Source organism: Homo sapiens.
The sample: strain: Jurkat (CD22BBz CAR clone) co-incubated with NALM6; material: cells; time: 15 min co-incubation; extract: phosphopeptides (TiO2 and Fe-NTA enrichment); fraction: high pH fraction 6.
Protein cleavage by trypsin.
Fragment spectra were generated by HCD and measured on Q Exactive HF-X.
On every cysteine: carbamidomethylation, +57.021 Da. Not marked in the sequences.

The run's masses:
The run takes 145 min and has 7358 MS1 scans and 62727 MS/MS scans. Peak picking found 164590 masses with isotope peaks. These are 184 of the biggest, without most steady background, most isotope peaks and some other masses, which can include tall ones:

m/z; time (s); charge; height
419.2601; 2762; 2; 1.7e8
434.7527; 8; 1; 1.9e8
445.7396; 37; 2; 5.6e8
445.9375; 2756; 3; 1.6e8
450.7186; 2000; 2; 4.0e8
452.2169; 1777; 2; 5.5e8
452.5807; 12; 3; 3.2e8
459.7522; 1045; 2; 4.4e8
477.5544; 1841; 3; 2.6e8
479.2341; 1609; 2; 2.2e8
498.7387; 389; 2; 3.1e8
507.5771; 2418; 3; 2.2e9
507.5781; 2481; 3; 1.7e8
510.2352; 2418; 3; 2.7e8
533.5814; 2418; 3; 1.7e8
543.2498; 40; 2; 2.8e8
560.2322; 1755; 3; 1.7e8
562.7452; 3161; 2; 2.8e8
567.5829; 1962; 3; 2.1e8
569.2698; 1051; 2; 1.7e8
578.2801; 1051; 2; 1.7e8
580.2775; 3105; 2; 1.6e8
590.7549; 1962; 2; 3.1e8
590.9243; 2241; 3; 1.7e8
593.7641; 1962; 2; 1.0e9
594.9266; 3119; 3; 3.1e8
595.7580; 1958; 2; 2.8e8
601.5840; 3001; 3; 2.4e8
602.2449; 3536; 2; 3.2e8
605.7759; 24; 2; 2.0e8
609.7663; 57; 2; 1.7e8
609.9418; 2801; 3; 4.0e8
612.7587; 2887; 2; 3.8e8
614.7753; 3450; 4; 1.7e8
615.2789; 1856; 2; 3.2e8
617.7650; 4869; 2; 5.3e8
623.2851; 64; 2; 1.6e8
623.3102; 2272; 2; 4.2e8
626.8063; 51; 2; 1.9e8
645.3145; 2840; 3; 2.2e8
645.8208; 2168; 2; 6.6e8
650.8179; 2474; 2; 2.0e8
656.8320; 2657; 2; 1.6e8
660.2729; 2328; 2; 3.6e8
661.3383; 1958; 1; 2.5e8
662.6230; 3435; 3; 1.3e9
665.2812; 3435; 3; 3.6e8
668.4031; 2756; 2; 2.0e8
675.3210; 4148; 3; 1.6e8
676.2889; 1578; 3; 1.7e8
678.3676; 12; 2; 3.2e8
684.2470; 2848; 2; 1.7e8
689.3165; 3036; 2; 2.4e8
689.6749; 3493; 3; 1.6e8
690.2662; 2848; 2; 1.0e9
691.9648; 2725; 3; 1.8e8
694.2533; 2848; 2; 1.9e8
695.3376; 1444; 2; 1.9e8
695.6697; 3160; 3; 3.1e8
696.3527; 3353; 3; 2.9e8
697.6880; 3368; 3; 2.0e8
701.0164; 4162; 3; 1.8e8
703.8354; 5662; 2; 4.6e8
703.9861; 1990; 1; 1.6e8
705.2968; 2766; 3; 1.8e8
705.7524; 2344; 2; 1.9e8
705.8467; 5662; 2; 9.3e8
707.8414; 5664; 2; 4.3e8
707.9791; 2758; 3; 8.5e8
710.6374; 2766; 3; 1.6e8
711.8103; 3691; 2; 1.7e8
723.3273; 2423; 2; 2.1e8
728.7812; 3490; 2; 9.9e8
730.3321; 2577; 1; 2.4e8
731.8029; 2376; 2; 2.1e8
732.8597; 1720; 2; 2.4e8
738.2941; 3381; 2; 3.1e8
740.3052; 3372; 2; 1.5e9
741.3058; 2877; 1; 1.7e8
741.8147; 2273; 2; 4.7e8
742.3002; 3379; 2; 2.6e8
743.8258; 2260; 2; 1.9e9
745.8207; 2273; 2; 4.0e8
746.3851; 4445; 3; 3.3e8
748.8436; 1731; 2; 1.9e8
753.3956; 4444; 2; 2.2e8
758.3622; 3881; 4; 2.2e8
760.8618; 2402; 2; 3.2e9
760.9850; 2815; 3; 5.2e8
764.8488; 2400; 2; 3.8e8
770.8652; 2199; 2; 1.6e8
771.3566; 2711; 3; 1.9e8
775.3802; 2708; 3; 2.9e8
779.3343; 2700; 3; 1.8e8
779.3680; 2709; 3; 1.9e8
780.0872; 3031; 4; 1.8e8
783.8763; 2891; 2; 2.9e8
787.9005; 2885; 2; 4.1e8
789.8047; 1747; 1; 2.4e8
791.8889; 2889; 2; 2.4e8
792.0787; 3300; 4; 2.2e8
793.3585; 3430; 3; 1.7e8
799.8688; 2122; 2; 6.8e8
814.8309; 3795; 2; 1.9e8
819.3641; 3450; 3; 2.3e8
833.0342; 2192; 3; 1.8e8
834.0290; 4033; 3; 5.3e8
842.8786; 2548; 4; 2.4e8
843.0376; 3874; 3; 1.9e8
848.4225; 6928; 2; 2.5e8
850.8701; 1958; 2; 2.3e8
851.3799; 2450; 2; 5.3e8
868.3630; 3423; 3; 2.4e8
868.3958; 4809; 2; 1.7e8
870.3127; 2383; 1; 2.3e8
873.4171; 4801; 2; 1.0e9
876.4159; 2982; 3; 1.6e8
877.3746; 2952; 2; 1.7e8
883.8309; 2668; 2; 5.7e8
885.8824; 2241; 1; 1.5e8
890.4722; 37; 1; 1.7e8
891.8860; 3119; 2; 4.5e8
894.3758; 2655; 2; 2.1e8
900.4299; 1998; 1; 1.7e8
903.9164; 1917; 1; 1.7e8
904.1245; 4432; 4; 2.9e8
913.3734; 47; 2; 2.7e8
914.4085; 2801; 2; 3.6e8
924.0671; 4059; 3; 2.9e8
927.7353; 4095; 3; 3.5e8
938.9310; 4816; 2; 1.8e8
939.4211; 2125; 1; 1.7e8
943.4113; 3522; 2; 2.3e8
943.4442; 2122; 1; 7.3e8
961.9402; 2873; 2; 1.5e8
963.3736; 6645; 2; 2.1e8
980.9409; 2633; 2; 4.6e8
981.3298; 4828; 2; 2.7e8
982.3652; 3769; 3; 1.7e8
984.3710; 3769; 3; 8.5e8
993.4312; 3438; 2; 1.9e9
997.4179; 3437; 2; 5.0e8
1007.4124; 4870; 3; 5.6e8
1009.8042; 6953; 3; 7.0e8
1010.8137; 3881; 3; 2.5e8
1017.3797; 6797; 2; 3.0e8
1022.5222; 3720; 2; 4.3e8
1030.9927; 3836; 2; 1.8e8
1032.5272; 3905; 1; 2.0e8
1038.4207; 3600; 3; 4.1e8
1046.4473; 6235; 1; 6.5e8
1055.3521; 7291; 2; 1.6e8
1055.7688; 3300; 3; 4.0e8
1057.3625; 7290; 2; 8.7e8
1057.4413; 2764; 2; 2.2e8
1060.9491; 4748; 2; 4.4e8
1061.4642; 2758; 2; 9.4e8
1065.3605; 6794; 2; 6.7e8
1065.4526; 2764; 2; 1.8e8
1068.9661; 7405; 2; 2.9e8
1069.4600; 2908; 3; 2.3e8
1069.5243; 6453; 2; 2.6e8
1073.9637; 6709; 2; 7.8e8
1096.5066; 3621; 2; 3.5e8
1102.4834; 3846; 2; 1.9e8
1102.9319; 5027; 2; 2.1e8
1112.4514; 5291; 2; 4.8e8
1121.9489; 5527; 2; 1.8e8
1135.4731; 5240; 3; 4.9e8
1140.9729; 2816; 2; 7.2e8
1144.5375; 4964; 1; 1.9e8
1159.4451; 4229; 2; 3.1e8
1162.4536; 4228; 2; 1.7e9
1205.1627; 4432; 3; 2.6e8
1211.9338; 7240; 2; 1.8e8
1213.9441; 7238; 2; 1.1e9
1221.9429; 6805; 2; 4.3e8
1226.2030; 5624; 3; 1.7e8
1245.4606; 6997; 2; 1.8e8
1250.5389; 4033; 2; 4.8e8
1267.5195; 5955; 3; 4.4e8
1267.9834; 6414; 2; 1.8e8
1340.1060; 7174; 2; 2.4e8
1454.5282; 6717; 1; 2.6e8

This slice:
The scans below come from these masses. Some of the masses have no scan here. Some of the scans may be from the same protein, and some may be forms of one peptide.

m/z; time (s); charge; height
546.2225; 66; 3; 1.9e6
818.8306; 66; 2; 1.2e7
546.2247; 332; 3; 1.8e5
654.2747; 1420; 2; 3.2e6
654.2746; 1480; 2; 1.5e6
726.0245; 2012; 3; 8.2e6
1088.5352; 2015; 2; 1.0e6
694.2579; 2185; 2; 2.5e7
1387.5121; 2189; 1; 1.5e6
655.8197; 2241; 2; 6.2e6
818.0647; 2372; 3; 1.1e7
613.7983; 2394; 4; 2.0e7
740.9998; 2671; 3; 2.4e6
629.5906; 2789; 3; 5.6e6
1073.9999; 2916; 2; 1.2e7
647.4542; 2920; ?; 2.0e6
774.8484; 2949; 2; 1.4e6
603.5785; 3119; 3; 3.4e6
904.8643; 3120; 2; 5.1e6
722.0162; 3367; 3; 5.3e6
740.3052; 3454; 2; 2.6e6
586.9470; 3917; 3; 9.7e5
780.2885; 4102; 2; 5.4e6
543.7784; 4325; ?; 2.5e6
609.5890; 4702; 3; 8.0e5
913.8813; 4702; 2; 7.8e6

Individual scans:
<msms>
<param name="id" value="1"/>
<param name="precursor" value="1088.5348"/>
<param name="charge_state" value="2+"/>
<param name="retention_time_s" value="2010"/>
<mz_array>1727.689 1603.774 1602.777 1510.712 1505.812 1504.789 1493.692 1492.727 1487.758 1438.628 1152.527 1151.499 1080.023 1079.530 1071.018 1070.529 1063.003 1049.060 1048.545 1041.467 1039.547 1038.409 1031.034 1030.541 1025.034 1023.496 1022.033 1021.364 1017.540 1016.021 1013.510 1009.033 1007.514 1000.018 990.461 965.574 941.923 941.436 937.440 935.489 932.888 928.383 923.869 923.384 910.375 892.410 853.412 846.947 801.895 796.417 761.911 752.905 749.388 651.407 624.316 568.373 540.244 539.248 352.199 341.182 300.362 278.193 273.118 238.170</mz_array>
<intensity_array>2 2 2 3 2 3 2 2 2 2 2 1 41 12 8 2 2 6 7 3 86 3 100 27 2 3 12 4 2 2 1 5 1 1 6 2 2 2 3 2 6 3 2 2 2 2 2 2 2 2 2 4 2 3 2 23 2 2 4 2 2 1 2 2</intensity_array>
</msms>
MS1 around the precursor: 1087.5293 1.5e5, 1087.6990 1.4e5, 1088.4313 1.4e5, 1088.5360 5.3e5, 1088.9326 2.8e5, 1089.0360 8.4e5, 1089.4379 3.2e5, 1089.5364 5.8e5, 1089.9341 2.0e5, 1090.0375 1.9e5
Fragment ions: 568.373 = y4+, 749.388 = y5+, 935.489 = y7+, 1602.777 = y13+, 801.895 = y13++, 273.118 = b3+, 651.407 = y5-H3PO4+, 965.574 = y8-H3PO4+, 752.905 = y13-H3PO4++, 796.417 = y14-H3PO4++, 846.947 = y15-H3PO4++, 853.412 = b9-NH3+, 1510.712 = b15-H3PO4+, 1039.547 = precursor-H3PO4++, 1079.530 = precursor-H2O++, 1080.023 = precursor-NH3++, 540.244 = int(PQANE), 1603.774 = y13+ M+1
Shortlist:
#1 QGSITSPQANEQSVT(ph)PQR(+6)R(+6), 90%

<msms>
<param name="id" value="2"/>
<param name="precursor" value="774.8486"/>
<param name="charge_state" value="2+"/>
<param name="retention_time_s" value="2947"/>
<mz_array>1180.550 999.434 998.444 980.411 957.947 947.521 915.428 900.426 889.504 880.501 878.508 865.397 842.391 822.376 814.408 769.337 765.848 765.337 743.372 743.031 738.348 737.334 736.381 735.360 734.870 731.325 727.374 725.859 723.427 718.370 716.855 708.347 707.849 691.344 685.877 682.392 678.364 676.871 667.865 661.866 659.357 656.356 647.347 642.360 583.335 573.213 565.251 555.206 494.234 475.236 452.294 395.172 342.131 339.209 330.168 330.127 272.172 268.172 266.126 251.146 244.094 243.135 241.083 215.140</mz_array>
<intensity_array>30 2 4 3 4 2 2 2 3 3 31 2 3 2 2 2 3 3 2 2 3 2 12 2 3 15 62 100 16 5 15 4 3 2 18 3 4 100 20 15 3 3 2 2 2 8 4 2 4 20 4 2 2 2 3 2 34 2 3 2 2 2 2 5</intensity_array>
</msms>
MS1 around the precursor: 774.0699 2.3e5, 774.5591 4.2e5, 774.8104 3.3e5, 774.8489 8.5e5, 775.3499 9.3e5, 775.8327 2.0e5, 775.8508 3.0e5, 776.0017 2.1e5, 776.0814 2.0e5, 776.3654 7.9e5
Fragment ions: 268.172 = y2+, 339.209 = y3+, 452.294 = y4+, 682.392 = y6+, 878.508 = y8+, 691.344 = y12++, 330.127 = b2+, 251.146 = y2-NH3+, 947.521 = y9-H3PO4+, 642.360 = y12-H3PO4++, 573.213 = b5-H3PO4+, 769.337 = b7-H3PO4+, 999.434 = b9-H3PO4+, 725.859 = precursor-H3PO4++, 765.848 = precursor-H2O++, 330.168 = int(VTE)
Shortlist:
#1 S(ph)R(+6)SSS(ph)PVTELASR(+6), 75%
#2 S(ph)R(+6)SS(ph)SPVTELASR(+6), 10%
#3 S(ph)R(+6)S(ph)SSPVTELASR(+6), 5%

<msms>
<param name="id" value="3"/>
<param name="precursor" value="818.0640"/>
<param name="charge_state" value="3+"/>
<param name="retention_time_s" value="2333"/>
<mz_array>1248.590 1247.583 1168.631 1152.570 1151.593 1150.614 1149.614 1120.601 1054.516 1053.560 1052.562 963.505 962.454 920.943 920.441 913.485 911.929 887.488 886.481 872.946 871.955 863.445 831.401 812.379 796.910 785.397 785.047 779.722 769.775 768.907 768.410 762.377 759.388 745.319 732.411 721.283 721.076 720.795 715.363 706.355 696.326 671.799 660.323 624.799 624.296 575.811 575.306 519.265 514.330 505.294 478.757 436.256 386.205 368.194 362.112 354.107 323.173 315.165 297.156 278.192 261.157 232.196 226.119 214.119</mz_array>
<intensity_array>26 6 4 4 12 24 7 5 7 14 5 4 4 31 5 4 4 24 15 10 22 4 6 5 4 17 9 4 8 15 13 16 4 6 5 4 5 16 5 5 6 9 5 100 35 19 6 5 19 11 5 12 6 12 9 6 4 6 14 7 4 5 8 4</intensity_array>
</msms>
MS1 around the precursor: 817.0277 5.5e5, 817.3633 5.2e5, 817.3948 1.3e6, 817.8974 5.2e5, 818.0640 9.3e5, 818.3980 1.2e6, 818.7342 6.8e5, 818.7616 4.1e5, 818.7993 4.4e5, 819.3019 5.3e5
Fragment ions: 505.294 = y4+, 762.377 = y6+, 920.943 = y17++, 785.047 = y21+++, 232.196 = b2+, 831.401 = y7-H3PO4+, 871.955 = y17-H3PO4++, 962.454 = y18-H3PO4++, 514.330 = b5-H3PO4+
Shortlist:
#1 VK(+4)AQT(ph)PPGPSLSGSK(+4)S(ph)PCPQEK(+4), 80%

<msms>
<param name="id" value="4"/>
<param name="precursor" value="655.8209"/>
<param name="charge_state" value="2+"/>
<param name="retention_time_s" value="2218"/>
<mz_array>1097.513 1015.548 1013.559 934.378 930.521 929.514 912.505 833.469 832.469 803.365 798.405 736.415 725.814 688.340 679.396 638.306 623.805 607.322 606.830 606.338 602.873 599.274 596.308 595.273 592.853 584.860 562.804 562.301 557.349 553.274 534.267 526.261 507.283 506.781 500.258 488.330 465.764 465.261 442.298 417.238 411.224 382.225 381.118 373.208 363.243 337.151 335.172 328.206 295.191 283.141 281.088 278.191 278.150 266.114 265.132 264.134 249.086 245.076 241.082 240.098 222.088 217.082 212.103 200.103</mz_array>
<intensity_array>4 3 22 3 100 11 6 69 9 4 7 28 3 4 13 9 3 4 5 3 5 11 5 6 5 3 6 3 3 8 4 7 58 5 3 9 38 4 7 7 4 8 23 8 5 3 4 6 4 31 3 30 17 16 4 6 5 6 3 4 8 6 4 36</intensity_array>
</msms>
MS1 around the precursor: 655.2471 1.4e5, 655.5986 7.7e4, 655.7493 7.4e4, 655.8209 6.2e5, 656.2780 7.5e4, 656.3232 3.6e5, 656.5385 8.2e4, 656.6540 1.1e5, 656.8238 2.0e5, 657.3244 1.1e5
Fragment ions: 295.191 = y3+, 382.225 = y4+, 679.396 = y7+, 736.415 = y8+, 833.469 = y9+, 417.238 = y9++, 930.521 = y10+, 465.764 = y10++, 200.103 = b2+, 381.118 = b3+, 912.505 = y10-H2O+, 1013.559 = y11-H3PO4+, 507.283 = y11-H3PO4++, 283.141 = b3-H3PO4+, 534.267 = b6-H3PO4+, 606.830 = precursor-H3PO4++
Shortlist:
#1 AQT(ph)PPGPSLSGSK(+4), 99%

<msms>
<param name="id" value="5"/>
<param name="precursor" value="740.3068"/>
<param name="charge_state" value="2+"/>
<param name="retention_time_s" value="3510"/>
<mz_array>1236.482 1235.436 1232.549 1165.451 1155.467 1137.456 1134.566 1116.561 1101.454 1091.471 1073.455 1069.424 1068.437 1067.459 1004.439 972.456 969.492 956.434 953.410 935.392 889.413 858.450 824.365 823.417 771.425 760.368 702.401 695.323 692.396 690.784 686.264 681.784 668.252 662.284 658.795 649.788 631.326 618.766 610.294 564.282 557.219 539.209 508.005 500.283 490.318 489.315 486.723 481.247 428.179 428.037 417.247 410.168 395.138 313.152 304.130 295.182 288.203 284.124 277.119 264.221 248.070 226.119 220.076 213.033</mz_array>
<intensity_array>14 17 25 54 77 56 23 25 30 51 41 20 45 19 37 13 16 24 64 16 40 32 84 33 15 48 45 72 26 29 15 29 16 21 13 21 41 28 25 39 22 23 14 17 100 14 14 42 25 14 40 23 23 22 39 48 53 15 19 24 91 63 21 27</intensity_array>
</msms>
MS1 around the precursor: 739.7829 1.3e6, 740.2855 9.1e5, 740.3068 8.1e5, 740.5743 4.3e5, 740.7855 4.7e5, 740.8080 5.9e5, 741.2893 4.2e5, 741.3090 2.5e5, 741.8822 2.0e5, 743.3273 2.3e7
Fragment ions: 264.221 = y2+, 490.318 = y4+, 702.401 = y6+, 956.434 = y8+, 1232.549 = y10+, 248.070 = b2+, 395.138 = b3+, 771.425 = y7-H3PO4+, 858.450 = y8-H3PO4+, 1067.459 = y9-H2O+, 1068.437 = y9-NH3+, 1134.566 = y10-H3PO4+, 220.076 = a2+
Shortlist:
#1 SCFESS(ph)PDPELK(+4), 80%
#2 SCFES(ph)SPDPELK(+4), 15%

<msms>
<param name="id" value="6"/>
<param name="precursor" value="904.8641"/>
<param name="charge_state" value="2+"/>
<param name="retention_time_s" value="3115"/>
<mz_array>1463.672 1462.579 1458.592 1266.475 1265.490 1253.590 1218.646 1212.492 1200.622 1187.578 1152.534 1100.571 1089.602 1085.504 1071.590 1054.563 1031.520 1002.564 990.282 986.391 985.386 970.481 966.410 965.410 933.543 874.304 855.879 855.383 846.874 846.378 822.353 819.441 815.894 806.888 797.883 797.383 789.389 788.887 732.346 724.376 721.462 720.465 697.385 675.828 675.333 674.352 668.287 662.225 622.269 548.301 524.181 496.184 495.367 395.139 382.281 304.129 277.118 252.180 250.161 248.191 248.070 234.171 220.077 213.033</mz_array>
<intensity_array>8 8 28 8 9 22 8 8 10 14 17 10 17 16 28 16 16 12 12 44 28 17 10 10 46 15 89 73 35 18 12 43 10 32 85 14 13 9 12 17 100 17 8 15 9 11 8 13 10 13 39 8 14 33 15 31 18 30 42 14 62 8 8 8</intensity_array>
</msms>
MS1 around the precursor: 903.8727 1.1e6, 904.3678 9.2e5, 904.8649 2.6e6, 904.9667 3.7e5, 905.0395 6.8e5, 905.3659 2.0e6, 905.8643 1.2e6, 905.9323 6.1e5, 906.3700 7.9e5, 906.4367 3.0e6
Fragment ions: 819.441 = y6+, 1031.520 = y8+, 248.070 = b2+, 395.139 = b3+, 524.181 = b4+, 250.161 = y2-H3PO4+, 382.281 = y3-H3PO4+, 495.367 = y4-H3PO4+, 721.462 = y6-H3PO4+, 933.543 = y8-H3PO4+, 1187.578 = y10-H3PO4+, 1463.672 = y12-H3PO4+, 732.346 = y12-H3PO4++, 220.077 = a2+, 496.184 = a4+, 855.879 = precursor-H3PO4++
Shortlist:
#1 SCFESS(ph)PDPELK(+4)S(ph)R(+6), 85%
#2 SCFES(ph)SPDPELK(+4)S(ph)R(+6), 15%

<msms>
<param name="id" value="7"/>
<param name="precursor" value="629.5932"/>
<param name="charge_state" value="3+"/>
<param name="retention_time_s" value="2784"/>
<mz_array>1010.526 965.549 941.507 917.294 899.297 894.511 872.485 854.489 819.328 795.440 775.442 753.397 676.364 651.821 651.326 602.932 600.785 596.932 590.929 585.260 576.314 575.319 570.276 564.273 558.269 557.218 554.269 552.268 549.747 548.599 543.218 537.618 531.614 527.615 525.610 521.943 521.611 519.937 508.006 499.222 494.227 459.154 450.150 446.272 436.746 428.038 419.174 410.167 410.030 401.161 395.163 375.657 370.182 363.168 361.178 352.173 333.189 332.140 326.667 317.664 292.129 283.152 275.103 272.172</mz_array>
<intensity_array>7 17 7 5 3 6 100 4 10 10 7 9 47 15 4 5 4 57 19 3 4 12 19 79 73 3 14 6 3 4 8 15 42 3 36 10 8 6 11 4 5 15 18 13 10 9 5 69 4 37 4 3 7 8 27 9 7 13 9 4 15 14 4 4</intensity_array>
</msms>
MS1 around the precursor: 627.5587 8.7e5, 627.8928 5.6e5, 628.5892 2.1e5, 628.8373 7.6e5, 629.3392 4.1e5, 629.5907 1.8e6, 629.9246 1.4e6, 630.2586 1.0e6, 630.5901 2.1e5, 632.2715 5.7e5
Fragment ions: 333.189 = y3+, 446.272 = y4+, 575.319 = y5+, 676.364 = y6+, 872.485 = y8+, 436.746 = y8++, 941.507 = y9-H3PO4+, 332.140 = b6-H3PO4++, 375.657 = b7-H3PO4++, 459.154 = b8-H3PO4++, 557.218 = b10-H3PO4++, 596.932 = precursor-H3PO4+++
Shortlist:
#1 GGRS(ph)RS(ph)SS(ph)PVTELASR, 60%
#2 GGRS(ph)RSS(ph)S(ph)PVTELASR, 20%
#3 GGRSRS(ph)S(ph)S(ph)PVTELASR, 15%

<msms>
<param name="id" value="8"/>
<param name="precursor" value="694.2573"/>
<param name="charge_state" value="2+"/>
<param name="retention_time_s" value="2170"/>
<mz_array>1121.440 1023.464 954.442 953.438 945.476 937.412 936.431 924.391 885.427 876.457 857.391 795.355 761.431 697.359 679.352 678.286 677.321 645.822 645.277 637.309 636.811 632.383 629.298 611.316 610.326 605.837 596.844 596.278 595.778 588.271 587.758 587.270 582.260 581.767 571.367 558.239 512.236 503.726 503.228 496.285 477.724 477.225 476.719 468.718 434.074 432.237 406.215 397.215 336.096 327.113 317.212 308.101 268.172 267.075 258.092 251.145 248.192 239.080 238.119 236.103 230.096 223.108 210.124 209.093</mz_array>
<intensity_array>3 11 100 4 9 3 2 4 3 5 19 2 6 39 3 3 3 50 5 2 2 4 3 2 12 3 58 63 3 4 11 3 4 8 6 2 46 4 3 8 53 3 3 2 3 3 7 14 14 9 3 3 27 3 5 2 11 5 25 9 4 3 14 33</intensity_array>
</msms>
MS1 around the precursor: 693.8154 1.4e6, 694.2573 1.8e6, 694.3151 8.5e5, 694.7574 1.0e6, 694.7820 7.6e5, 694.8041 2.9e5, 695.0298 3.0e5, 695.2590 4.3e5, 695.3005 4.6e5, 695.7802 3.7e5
Fragment ions: 268.172 = y2+, 397.215 = y3+, 496.285 = y4+, 610.326 = y5+, 697.359 = y6+, 857.391 = y7+, 954.442 = y8+, 477.724 = y8++, 1121.440 = y9+, 267.075 = b2+, 434.074 = b3+, 251.145 = y2-NH3+, 679.352 = y6-H2O+, 936.431 = y8-H2O+, 937.412 = y8-NH3+, 468.718 = y8-H2O++, 1023.464 = y9-H3PO4+, 512.236 = y9-H3PO4++, 336.096 = b3-H3PO4+, 239.080 = a2+, 230.096 = int(PC-CO), 258.092 = int(PC), 558.239 = int(PCSNV)
Shortlist:
#1 S(ph)VS(ph)PCSNVESR(+6), 99%

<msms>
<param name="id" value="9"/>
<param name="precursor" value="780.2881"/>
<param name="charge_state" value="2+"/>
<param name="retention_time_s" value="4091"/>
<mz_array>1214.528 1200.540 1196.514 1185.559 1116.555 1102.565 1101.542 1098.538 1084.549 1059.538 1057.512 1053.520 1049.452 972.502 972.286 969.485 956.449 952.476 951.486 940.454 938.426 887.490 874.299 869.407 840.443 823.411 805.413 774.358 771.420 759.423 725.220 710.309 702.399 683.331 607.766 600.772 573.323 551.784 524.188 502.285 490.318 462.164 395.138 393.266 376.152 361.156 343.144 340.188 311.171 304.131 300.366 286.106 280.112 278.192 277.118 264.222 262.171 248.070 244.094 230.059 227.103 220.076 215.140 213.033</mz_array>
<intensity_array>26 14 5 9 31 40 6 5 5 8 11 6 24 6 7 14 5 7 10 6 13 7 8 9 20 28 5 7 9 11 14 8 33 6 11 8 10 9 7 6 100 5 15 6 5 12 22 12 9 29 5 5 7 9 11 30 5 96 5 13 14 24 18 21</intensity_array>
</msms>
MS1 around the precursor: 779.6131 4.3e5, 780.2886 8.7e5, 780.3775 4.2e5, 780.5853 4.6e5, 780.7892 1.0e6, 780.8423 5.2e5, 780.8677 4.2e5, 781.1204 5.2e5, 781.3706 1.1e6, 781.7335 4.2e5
Fragment ions: 264.222 = y2+, 393.266 = y3+, 490.318 = y4+, 702.399 = y6+, 248.070 = b2+, 395.138 = b3+, 771.420 = y7-H3PO4+, 938.426 = y8-H3PO4+, 1214.528 = y10-H3PO4+, 607.766 = y10-H3PO4++, 230.059 = b2-H2O+, 972.286 = b8-H3PO4+, 220.076 = a2+, 227.103 = int(PE), 277.118 = int(FE), 340.188 = int(PEL)
Shortlist:
#1 SCFES(ph)S(ph)PDPELK(+4), 99%

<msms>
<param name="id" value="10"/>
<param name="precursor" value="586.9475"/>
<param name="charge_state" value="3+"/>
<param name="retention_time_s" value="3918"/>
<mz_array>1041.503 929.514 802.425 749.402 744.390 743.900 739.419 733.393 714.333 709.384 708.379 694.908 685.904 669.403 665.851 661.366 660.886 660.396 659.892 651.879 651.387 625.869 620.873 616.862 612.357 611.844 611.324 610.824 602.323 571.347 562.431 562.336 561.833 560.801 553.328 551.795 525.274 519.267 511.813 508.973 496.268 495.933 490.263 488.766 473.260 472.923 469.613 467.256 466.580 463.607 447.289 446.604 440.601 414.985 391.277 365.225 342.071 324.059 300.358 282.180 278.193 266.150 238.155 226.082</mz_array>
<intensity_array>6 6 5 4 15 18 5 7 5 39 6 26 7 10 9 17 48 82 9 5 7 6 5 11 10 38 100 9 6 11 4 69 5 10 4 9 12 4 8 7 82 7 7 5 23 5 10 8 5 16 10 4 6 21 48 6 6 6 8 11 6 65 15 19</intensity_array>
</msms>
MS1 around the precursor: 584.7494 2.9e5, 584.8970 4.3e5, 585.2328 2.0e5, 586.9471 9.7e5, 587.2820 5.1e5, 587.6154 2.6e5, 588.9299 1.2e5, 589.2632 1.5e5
Fragment ions: 391.277 = y3+, 560.801 = y9++, 611.324 = y10++, 709.384 = y12++, 473.260 = y12+++, 342.071 = b3+, 447.289 = y8-H3PO4++, 511.813 = y9-H3PO4++, 551.795 = y9-H2O++, 562.336 = y10-H3PO4++, 602.323 = y10-H2O++, 660.396 = y12-H3PO4++, 743.900 = y13-H3PO4++, 324.059 = b3-H2O+
Shortlist:
#1 SSS(ph)PVTELASR(+6)S(ph)PIR(+6), 75%
#2 SSS(ph)PVTELAS(ph)R(+6)SPIR(+6), 10%

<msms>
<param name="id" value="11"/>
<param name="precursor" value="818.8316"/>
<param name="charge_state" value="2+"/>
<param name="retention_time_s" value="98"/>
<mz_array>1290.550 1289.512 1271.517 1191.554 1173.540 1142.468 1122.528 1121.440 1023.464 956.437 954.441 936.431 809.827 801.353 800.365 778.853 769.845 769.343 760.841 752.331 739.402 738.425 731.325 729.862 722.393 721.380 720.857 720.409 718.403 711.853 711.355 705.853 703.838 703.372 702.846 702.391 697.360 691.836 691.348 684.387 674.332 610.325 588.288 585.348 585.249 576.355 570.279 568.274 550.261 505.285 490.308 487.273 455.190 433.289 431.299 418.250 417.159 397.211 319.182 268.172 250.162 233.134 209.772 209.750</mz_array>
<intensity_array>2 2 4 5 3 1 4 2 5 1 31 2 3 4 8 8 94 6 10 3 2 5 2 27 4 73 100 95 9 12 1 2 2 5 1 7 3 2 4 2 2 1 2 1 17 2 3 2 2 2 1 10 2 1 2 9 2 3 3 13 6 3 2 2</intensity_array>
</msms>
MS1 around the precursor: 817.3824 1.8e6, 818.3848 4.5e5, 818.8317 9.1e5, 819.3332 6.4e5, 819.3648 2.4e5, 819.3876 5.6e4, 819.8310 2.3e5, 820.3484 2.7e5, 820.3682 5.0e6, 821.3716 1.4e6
Compared with scan 8, the neutral mass is about 249.15 Da heavier. Recurring here: scan 8's y2+, y3+, y5+, y6+, y8+ and y9+.
Fragment ions: 268.172 = y2+, 397.211 = y3+, 610.325 = y5+, 697.360 = y6+, 954.441 = y8+, 1121.440 = y9+, 250.162 = b2+, 417.159 = b3+, 936.431 = y8-H2O+, 1023.464 = y9-H3PO4+, 1122.528 = y10-H3PO4+, 233.134 = b2-NH3+, 319.182 = b3-H3PO4+, 418.250 = b4-H3PO4+, 585.249 = b5-H3PO4+, 1142.468 = b10-H3PO4+, 1271.517 = b11-H3PO4+, 769.845 = precursor-H3PO4++, 809.827 = precursor-H2O++
Shortlist:
#1 SR(+6)S(ph)VS(ph)PCSNVESR(+6), 95%

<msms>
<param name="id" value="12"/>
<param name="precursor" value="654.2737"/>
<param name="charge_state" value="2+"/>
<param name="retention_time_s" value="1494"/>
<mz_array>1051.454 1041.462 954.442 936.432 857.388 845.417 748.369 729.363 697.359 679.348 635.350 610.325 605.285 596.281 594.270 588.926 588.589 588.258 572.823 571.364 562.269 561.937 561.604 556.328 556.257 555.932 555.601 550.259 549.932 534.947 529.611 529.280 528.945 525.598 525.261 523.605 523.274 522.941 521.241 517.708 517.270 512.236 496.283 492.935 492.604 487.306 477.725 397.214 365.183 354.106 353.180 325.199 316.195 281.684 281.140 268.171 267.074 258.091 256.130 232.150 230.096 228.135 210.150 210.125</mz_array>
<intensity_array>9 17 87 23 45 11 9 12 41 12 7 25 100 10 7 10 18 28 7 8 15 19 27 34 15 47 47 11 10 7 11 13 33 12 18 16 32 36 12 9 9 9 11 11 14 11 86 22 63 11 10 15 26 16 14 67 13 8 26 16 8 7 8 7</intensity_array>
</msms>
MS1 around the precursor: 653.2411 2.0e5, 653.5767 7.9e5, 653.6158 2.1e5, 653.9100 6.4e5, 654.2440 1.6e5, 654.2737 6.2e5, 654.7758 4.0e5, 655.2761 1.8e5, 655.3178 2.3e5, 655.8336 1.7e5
Relative to scan 8, this peptide measures about 79.97 Da lighter. Shared peaks include that scan's y2+, y3+, y4+, y5+, y6+, y7+, y8+ and y8++. Shifted by that mass: that scan's b3+ to 354.106.
Fragment ions: 268.171 = y2+, 397.214 = y3+, 496.283 = y4+, 610.325 = y5+, 697.359 = y6+, 857.388 = y7+, 954.442 = y8+, 477.725 = y8++, 521.241 = y9++, 267.074 = b2+, 354.106 = b3+, 679.348 = y6-H2O+, 936.432 = y8-H2O+, 512.236 = y9-H2O++, 256.130 = b3-H3PO4+, 353.180 = b4-H3PO4+, 605.285 = precursor-H3PO4++, 230.096 = int(PC-CO), 258.091 = int(PC)
Shortlist:
#1 S(ph)VSPCSNVESR(+6), 80%
#2 SVS(ph)PCSNVESR(+6), 20%

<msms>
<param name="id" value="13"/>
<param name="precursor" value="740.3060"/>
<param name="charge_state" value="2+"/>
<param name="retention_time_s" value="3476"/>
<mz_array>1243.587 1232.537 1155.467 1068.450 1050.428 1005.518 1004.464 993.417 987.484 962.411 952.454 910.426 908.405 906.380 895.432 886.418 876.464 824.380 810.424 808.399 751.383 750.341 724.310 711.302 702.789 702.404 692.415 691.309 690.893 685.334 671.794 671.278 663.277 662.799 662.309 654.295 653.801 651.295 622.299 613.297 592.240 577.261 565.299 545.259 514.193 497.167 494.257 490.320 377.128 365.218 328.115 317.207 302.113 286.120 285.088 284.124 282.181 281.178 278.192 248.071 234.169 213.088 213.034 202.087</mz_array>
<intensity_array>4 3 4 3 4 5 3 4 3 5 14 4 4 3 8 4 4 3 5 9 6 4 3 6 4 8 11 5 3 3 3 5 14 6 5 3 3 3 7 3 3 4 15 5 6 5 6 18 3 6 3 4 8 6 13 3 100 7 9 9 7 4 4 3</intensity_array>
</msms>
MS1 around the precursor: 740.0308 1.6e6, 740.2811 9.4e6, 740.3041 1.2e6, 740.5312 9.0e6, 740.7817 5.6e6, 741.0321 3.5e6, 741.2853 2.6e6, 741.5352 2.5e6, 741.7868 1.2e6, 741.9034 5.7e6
Fragment ions: 490.320 = y4+, 702.404 = y6+, 1232.537 = y10+, 248.071 = b2+, 987.484 = y9-H3PO4+, 1068.450 = y9-NH3+, 494.257 = y9-H3PO4++, 377.128 = b3-H2O+, 691.309 = precursor-H3PO4++
Shortlist:
#1 SCFESS(ph)PDPELK(+4), 30%
#2 S(ph)CFESSPDPELK(+4), 25%
#3 SCFES(ph)SPDPELK(+4), 15%

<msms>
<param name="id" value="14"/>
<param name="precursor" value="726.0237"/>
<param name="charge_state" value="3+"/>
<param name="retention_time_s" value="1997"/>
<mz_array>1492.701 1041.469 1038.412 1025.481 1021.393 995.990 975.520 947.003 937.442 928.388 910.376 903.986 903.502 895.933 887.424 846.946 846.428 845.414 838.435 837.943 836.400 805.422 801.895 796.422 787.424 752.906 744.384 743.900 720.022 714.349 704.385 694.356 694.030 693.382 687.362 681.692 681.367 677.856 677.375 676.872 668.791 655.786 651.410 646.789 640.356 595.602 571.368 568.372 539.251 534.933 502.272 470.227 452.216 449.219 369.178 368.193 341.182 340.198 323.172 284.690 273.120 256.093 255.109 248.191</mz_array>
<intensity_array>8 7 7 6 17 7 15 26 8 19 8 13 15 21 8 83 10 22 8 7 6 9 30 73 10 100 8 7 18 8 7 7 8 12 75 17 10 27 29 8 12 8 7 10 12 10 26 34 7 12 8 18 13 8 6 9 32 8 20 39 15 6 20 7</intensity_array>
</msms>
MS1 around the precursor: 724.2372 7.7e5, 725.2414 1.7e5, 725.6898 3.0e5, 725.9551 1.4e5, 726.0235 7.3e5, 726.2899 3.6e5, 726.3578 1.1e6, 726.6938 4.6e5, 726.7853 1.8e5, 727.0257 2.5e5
The same neutral mass as scan 1, in a different charge state and at about the same time. Shared peaks include scan 1's b3+, y4+ and y13++.
Fragment ions: 568.372 = y4+, 284.690 = y4++, 801.895 = y13++, 845.414 = y14++, 895.933 = y15++, 995.990 = y17++, 273.120 = b3+, 651.410 = y5-H3PO4+, 704.385 = y12-H3PO4++, 752.906 = y13-H3PO4++, 796.422 = y14-H3PO4++, 836.400 = y14-H2O++, 846.946 = y15-H3PO4++, 887.424 = y15-NH3++, 947.003 = y17-H3PO4++, 975.520 = y18-H3PO4++, 255.109 = b3-H2O+, 256.093 = b3-NH3+, 368.193 = b4-H2O+, 369.178 = b4-NH3+, 470.227 = b5-NH3+, 720.022 = precursor-H2O+++
Shortlist:
#1 QGSITSPQANEQSVT(ph)PQR(+6)R(+6), 85%
#2 QGSITSPQANEQS(ph)VTPQR(+6)R(+6), 10%

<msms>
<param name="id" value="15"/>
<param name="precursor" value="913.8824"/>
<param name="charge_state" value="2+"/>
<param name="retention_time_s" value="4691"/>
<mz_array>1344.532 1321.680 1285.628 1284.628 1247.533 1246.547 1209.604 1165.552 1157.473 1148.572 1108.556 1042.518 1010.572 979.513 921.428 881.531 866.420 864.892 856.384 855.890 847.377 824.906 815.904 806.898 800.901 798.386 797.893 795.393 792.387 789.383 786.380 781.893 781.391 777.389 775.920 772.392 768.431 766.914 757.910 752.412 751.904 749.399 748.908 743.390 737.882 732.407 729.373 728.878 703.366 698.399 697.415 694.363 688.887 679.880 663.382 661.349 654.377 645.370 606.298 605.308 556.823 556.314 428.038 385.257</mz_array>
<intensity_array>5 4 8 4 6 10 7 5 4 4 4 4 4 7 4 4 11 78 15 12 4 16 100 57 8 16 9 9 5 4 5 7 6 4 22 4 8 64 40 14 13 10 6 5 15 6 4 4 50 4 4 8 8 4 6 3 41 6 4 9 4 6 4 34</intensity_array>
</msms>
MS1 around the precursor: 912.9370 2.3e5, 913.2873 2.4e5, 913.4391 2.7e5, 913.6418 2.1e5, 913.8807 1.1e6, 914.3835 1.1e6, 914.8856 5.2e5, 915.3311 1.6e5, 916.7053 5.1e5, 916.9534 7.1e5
Fragment ions: 385.257 = y3+, 795.393 = y6+, 866.420 = y7+, 979.513 = y8+, 1108.556 = y9+, 1209.604 = y10+, 605.308 = y10++, 703.366 = y12++, 697.415 = y6-H3PO4+, 777.389 = y6-H2O+, 881.531 = y8-H3PO4+, 1010.572 = y9-H3PO4+, 556.314 = y10-H3PO4++, 654.377 = y12-H3PO4++, 694.363 = y12-H2O++, 737.882 = y13-H3PO4++, 781.391 = y14-H3PO4++, 1344.532 = b12-H3PO4+, 864.892 = precursor-H3PO4++, 781.893 = y14-H3PO4++ M+1
Shortlist:
#1 S(ph)SS(ph)PVTELASRS(ph)PIR, 75%
#2 SS(ph)S(ph)PVTELASRS(ph)PIR, 15%
#3 S(ph)SS(ph)PVTELAS(ph)RSPIR, 5%

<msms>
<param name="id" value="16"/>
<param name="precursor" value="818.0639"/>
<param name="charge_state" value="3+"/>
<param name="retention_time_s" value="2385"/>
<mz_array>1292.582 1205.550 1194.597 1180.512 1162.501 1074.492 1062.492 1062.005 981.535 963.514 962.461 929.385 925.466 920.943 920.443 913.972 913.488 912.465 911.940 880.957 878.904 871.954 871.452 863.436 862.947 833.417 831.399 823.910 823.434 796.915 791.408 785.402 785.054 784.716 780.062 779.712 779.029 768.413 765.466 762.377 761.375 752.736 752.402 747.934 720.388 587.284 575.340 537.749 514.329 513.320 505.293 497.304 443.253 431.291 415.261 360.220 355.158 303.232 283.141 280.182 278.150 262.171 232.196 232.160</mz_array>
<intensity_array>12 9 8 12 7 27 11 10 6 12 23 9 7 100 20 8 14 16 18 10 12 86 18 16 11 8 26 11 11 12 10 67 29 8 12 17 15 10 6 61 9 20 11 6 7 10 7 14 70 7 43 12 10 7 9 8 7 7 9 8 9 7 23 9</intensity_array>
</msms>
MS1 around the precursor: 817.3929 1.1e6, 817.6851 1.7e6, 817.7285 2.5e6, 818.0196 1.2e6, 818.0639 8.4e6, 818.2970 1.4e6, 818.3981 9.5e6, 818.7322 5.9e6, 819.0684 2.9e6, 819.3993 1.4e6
Fragment ions: 280.182 = y2+, 505.293 = y4+, 762.377 = y6+, 929.385 = y7+, 1205.550 = y10+, 1292.582 = y11+, 920.943 = y17++, 232.196 = b2+, 303.232 = b3+, 431.291 = b4+, 863.436 = b8+, 262.171 = y2-H2O+, 831.399 = y7-H3PO4+, 963.514 = y8-H3PO4+, 1194.597 = y11-H3PO4+, 823.434 = y16-H3PO4++, 871.954 = y17-H3PO4++, 911.940 = y17-H2O++, 962.461 = y18-H3PO4++, 1062.005 = y20-H3PO4++, 514.329 = b5-H3PO4+, 765.466 = b8-H3PO4+, 575.340 = b12-H3PO4++, 796.915 = b16-H3PO4++, 925.466 = b18-H3PO4++, 785.402 = precursor-H3PO4+++
Shortlist:
#1 VK(+4)AQT(ph)PPGPSLSGSK(+4)S(ph)PCPQEK(+4), 90%
#2 VK(+4)AQT(ph)PPGPSLSGS(ph)K(+4)SPCPQEK(+4), 5%

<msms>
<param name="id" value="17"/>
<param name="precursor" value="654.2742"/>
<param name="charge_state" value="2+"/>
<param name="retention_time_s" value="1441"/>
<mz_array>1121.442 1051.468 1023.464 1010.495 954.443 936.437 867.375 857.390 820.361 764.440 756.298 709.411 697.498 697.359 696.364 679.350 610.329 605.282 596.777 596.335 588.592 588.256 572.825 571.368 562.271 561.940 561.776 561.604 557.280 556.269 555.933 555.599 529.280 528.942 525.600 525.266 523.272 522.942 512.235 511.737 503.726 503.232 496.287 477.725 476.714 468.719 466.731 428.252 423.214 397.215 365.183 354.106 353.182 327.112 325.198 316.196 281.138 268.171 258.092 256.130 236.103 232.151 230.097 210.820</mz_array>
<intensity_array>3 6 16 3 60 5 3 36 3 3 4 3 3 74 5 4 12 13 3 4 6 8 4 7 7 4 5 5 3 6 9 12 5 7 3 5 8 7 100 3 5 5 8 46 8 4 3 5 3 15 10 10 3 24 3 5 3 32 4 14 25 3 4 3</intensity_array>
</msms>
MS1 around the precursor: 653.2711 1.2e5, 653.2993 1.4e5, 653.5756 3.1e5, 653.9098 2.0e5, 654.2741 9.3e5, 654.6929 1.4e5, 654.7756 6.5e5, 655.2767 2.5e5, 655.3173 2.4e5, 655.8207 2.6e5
Compared with scan 8, the neutral mass is about 79.97 Da lighter. Recurring here: scan 8's y3+, y4+, y5+, y6+, y7+, y8+, y8++ and y9+. Moved by the same mass: that scan's b3+ to 354.106.
Fragment ions: 268.171 = y2+, 397.215 = y3+, 496.287 = y4+, 610.329 = y5+, 697.359 = y6+, 857.390 = y7+, 954.443 = y8+, 477.725 = y8++, 1121.442 = y9+, 354.106 = b3+, 679.350 = y6-H2O+, 936.437 = y8-H2O+, 468.719 = y8-H2O++, 1023.464 = y9-H3PO4+, 512.235 = y9-H3PO4++, 561.776 = y10-H3PO4++, 256.130 = b3-H3PO4+, 353.182 = b4-H3PO4+, 605.282 = precursor-H3PO4++, 230.097 = int(PC-CO), 258.092 = int(PC)
Shortlist:
#1 SVS(ph)PCSNVESR(+6), 99%

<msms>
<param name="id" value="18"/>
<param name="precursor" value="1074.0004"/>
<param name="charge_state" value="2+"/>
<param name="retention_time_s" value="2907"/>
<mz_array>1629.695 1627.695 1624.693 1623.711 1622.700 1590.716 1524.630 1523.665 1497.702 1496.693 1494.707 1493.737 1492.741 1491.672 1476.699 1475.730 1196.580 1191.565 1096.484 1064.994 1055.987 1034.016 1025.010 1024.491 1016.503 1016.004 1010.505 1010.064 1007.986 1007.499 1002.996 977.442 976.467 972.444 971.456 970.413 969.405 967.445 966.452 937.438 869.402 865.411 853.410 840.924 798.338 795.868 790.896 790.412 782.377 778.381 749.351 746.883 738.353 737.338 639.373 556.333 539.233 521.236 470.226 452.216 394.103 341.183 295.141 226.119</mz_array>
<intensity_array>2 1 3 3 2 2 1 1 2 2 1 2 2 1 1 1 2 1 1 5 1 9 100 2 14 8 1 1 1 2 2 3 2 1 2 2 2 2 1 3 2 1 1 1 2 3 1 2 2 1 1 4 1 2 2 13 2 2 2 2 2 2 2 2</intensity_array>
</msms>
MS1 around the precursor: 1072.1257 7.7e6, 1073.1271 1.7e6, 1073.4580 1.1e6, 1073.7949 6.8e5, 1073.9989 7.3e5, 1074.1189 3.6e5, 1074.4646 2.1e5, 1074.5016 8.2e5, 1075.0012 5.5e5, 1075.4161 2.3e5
Fragment ions: 556.333 = y4+, 737.338 = y5+, 1590.716 = y13+, 795.868 = y13++, 470.226 = b5+, 782.377 = b8+, 853.410 = b9+, 967.445 = b10+, 1096.484 = b11+, 639.373 = y5-H3PO4+, 738.353 = y12-H2O++, 1492.741 = y13-H3PO4+, 746.883 = y13-H3PO4++, 790.412 = y14-H3PO4++, 840.924 = y15-H3PO4++, 937.438 = y16-H2O++, 452.216 = b5-H2O+, 1025.010 = precursor-H3PO4++, 1064.994 = precursor-H2O++, 226.119 = int(PQ), 1493.737 = y13-H3PO4+ M+1
Shortlist:
#1 (pyro)-QGSITSPQANEQSVT(ph)PQRR, 95%

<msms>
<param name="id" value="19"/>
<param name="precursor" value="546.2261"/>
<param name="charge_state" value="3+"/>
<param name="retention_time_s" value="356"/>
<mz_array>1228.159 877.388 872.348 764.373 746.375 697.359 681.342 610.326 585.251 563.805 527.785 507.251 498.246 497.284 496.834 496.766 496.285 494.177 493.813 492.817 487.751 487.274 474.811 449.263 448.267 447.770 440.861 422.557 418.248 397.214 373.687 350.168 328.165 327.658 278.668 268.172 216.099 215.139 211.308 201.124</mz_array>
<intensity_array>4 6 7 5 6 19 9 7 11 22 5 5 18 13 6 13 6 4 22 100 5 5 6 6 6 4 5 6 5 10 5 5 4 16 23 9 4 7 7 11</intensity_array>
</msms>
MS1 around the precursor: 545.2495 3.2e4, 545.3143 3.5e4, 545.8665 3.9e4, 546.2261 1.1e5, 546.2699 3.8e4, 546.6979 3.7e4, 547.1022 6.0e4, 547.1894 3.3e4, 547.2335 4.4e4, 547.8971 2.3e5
Fragment ions: 268.172 = y2+, 397.214 = y3+, 496.285 = y4+, 610.326 = y5+, 697.359 = y6+, 418.248 = b4-H3PO4+, 585.251 = b5-H3PO4+
Shortlist:
#1 S(ph)R(+6)SVS(ph)PCSNVESR(+6), 50%
#2 SR(+6)S(ph)VS(ph)PCSNVESR(+6), 45%

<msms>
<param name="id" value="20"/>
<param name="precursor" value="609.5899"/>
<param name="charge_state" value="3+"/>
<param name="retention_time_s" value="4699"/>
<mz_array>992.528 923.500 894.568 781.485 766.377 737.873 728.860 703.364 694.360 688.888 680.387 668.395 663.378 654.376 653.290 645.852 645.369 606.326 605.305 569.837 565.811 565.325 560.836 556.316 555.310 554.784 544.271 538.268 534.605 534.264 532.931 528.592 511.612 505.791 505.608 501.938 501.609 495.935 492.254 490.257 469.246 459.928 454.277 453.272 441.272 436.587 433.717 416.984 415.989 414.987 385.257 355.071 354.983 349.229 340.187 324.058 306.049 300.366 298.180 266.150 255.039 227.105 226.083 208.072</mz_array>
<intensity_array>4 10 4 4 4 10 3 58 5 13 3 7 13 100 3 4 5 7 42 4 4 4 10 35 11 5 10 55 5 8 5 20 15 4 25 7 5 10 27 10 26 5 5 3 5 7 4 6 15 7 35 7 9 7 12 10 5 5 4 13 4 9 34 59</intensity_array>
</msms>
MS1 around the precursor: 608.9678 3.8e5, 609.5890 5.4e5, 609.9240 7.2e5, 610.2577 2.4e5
Fragment ions: 385.257 = y3+, 433.717 = y7++, 490.257 = y8++, 554.784 = y9++, 605.305 = y10++, 703.364 = y12++, 469.246 = y12+++, 255.039 = b2+, 454.277 = y4-H3PO4+, 441.272 = y8-H3PO4++, 505.791 = y9-H3PO4++, 556.316 = y10-H3PO4++, 654.376 = y12-H3PO4++, 694.360 = y12-H2O++, 737.873 = y13-H3PO4++, 324.058 = b3-H3PO4+
Shortlist:
#1 S(ph)SS(ph)PVTELASRS(ph)PIR, 60%
#2 SS(ph)S(ph)PVTELASRS(ph)PIR, 30%

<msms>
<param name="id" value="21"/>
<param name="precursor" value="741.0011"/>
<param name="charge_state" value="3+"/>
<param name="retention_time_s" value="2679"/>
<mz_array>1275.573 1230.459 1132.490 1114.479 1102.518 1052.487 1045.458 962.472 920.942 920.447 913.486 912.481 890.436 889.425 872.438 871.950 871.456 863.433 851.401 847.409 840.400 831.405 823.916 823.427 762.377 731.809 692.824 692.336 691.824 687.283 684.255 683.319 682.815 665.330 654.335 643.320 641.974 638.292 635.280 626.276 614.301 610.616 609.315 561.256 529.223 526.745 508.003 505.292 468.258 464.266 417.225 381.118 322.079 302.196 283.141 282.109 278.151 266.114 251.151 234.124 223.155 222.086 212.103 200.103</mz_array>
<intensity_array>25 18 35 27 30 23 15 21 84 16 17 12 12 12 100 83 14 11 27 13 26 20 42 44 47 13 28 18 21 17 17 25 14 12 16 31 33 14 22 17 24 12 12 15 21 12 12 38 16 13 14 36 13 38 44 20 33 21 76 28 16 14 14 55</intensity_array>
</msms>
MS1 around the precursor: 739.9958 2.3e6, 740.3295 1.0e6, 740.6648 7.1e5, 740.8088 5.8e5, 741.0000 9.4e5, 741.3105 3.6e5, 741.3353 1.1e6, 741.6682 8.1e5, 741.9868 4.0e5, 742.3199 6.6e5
Compared with scan 16, this peptide measures about 231.19 Da lighter. The peaks in common include that scan's y4+, y6+ and y17++. Moved by the same mass: scan 16's b4+ to 200.103 (b2+ here).
Fragment ions: 505.292 = y4+, 665.330 = y5+, 762.377 = y6+, 920.942 = y17++, 614.301 = y17+++, 200.103 = b2+, 381.118 = b3+, 831.405 = y7-H3PO4+, 823.427 = y16-H3PO4++, 871.950 = y17-H3PO4++, 283.141 = b3-H3PO4+
Shortlist:
#1 AQT(ph)PPGPSLSGSK(+4)S(ph)PCPQEK(+4), 65%
#2 AQT(ph)PPGPSLS(ph)GSK(+4)SPCPQEK(+4), 10%
#3 AQT(ph)PPGPS(ph)LSGSK(+4)SPCPQEK(+4), 5%
#4 AQT(ph)PPGPSLSGS(ph)K(+4)SPCPQEK(+4), 5%

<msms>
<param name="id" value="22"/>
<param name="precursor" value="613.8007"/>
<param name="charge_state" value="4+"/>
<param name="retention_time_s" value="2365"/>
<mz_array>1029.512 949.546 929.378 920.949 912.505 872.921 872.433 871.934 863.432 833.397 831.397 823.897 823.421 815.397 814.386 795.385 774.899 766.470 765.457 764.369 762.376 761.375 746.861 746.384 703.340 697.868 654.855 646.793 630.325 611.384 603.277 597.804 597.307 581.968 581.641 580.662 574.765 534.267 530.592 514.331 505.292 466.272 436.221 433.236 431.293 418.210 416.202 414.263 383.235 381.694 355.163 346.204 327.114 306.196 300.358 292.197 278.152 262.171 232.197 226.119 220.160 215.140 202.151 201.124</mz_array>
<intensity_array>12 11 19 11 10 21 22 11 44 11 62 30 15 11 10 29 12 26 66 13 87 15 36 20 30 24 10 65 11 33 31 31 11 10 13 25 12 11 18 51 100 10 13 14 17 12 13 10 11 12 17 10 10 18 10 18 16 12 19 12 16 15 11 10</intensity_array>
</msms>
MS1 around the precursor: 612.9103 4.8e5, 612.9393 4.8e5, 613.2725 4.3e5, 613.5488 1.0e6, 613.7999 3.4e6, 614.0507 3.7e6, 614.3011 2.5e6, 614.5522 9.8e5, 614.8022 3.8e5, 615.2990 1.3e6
The same neutral mass as scan 16, at another charge and at about the same time. Recurring here: that scan's b2+, b4+, b8+, y4+, y6+, y7+ and y17++.
Fragment ions: 505.292 = y4+, 762.376 = y6+, 381.694 = y6++, 929.378 = y7+, 574.765 = y9++, 603.277 = y10++, 646.793 = y11++, 703.340 = y12++, 746.861 = y13++, 795.385 = y14++, 530.592 = y14+++, 823.897 = y15++, 872.433 = y16++, 920.949 = y17++, 232.197 = b2+, 431.293 = b4+, 863.432 = b8+, 262.171 = y2-H2O+, 831.397 = y7-H3PO4+, 416.202 = y7-H3PO4++, 597.804 = y11-H3PO4++, 697.868 = y13-H3PO4++, 746.384 = y14-H3PO4++, 774.899 = y15-H3PO4++, 823.421 = y16-H3PO4++, 414.263 = b4-NH3+, 514.331 = b5-H3PO4+, 611.384 = b6-H3PO4+, 306.196 = b6-H3PO4++, 765.457 = b8-H3PO4+, 383.235 = b8-H3PO4++, 949.546 = b10-H3PO4+, 1029.512 = b10-H2O+, 201.124 = int(SL), 202.151 = int(SK(+4)-H2O), 220.160 = int(SK(+4)), 226.119 = int(PQ), 355.163 = int(PQE), 436.221 = int(PPGPS)
Shortlist:
#1 VK(+4)AQT(ph)PPGPSLSGSK(+4)S(ph)PCPQEK(+4), 99%

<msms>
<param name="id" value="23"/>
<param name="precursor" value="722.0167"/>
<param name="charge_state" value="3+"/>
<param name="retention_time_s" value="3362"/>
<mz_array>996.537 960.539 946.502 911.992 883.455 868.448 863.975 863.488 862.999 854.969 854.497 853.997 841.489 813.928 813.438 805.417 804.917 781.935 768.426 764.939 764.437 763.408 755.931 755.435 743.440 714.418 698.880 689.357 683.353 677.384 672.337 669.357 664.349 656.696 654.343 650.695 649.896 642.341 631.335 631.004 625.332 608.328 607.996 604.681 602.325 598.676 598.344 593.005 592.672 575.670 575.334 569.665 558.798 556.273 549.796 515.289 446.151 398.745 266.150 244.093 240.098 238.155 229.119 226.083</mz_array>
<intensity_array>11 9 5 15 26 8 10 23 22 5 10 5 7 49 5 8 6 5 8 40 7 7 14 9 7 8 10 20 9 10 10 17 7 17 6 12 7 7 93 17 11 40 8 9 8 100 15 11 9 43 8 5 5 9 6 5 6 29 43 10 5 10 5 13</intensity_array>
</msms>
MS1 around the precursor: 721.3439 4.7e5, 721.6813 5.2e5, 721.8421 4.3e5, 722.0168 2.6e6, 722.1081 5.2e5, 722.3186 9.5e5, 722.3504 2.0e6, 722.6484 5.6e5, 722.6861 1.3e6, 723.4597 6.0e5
Fragment ions: 398.745 = y6++, 642.341 = y10++, 698.880 = y11++, 763.408 = y12++, 813.928 = y13++, 911.992 = y15++, 608.328 = y15+++, 649.896 = y11-H3PO4++, 714.418 = y12-H3PO4++, 764.939 = y13-H3PO4++, 804.917 = y13-H2O++, 805.417 = y13-NH3++, 862.999 = y15-H3PO4++, 946.502 = y16-H3PO4++, 244.093 = b3-H3PO4+, 689.357 = precursor-H3PO4+++
Shortlist:
#1 SSS(ph)PVTELASR(+6)S(ph)PIR(+6)QDR(+6), 70%
#2 SSS(ph)PVTELAS(ph)R(+6)SPIR(+6)QDR(+6), 10%

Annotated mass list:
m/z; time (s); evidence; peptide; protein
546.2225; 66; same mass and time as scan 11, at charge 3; SR(+6)S(ph)VS(ph)PCSNVESR(+6); SRRM2
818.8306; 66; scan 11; SR(+6)S(ph)VS(ph)PCSNVESR(+6); SRRM2
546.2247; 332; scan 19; S(ph)R(+6)SVS(ph)PCSNVESR(+6) (site uncertain); SRRM2
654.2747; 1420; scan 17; SVS(ph)PCSNVESR(+6); SRRM2
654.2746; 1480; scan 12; S(ph)VSPCSNVESR(+6) (site uncertain); SRRM2
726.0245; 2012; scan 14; QGSITSPQANEQSVT(ph)PQR(+6)R(+6) (site uncertain); SRRM2
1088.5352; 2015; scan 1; QGSITSPQANEQSVT(ph)PQR(+6)R(+6); SRRM2
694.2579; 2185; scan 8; S(ph)VS(ph)PCSNVESR(+6); SRRM2
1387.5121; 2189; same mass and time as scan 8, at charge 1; S(ph)VS(ph)PCSNVESR(+6); SRRM2
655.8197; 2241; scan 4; AQT(ph)PPGPSLSGSK(+4); SRRM2
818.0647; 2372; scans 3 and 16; VK(+4)AQT(ph)PPGPSLSGSK(+4)S(ph)PCPQEK(+4) (site uncertain); SRRM2
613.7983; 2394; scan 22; VK(+4)AQT(ph)PPGPSLSGSK(+4)S(ph)PCPQEK(+4); SRRM2
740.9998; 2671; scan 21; AQT(ph)PPGPSLSGSK(+4)S(ph)PCPQEK(+4) (site uncertain); SRRM2
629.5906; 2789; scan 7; GGRS(ph)RS(ph)SS(ph)PVTELASR (site uncertain); SRRM2
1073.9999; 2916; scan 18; (pyro)-QGSITSPQANEQSVT(ph)PQRR; SRRM2
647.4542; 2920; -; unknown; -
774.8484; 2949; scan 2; S(ph)R(+6)SSS(ph)PVTELASR(+6) (site uncertain); SRRM2
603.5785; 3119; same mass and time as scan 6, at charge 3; SCFESS(ph)PDPELK(+4)S(ph)R(+6) (site uncertain); SRRM2
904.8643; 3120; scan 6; SCFESS(ph)PDPELK(+4)S(ph)R(+6) (site uncertain); SRRM2
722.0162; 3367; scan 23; SSS(ph)PVTELASR(+6)S(ph)PIR(+6)QDR(+6) (site uncertain); SRRM2
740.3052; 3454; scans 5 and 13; SCFESS(ph)PDPELK(+4) (site uncertain); SRRM2
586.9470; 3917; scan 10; SSS(ph)PVTELASR(+6)S(ph)PIR(+6) (site uncertain); SRRM2
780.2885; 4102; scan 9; SCFES(ph)S(ph)PDPELK(+4); SRRM2
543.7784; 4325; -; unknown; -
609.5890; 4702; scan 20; S(ph)SS(ph)PVTELASRS(ph)PIR (site uncertain); SRRM2
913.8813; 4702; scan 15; S(ph)SS(ph)PVTELASRS(ph)PIR (site uncertain); SRRM2

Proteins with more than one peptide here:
- Scans 1, 2, 4, 5, 6, 7, 8, 9, 10, 11, 12, 14, 15, 16, 17, 18, 19, 20, 21, 22 and 23: 12 peptides of Serine/arginine repetitive matrix protein 2 (SRRM2, Q9UQ35). These scans cover residues 852-884, 950-962, 999-1020 and 1096-1118 of its 2752 residues. Scans 3 and 13 may belong here too.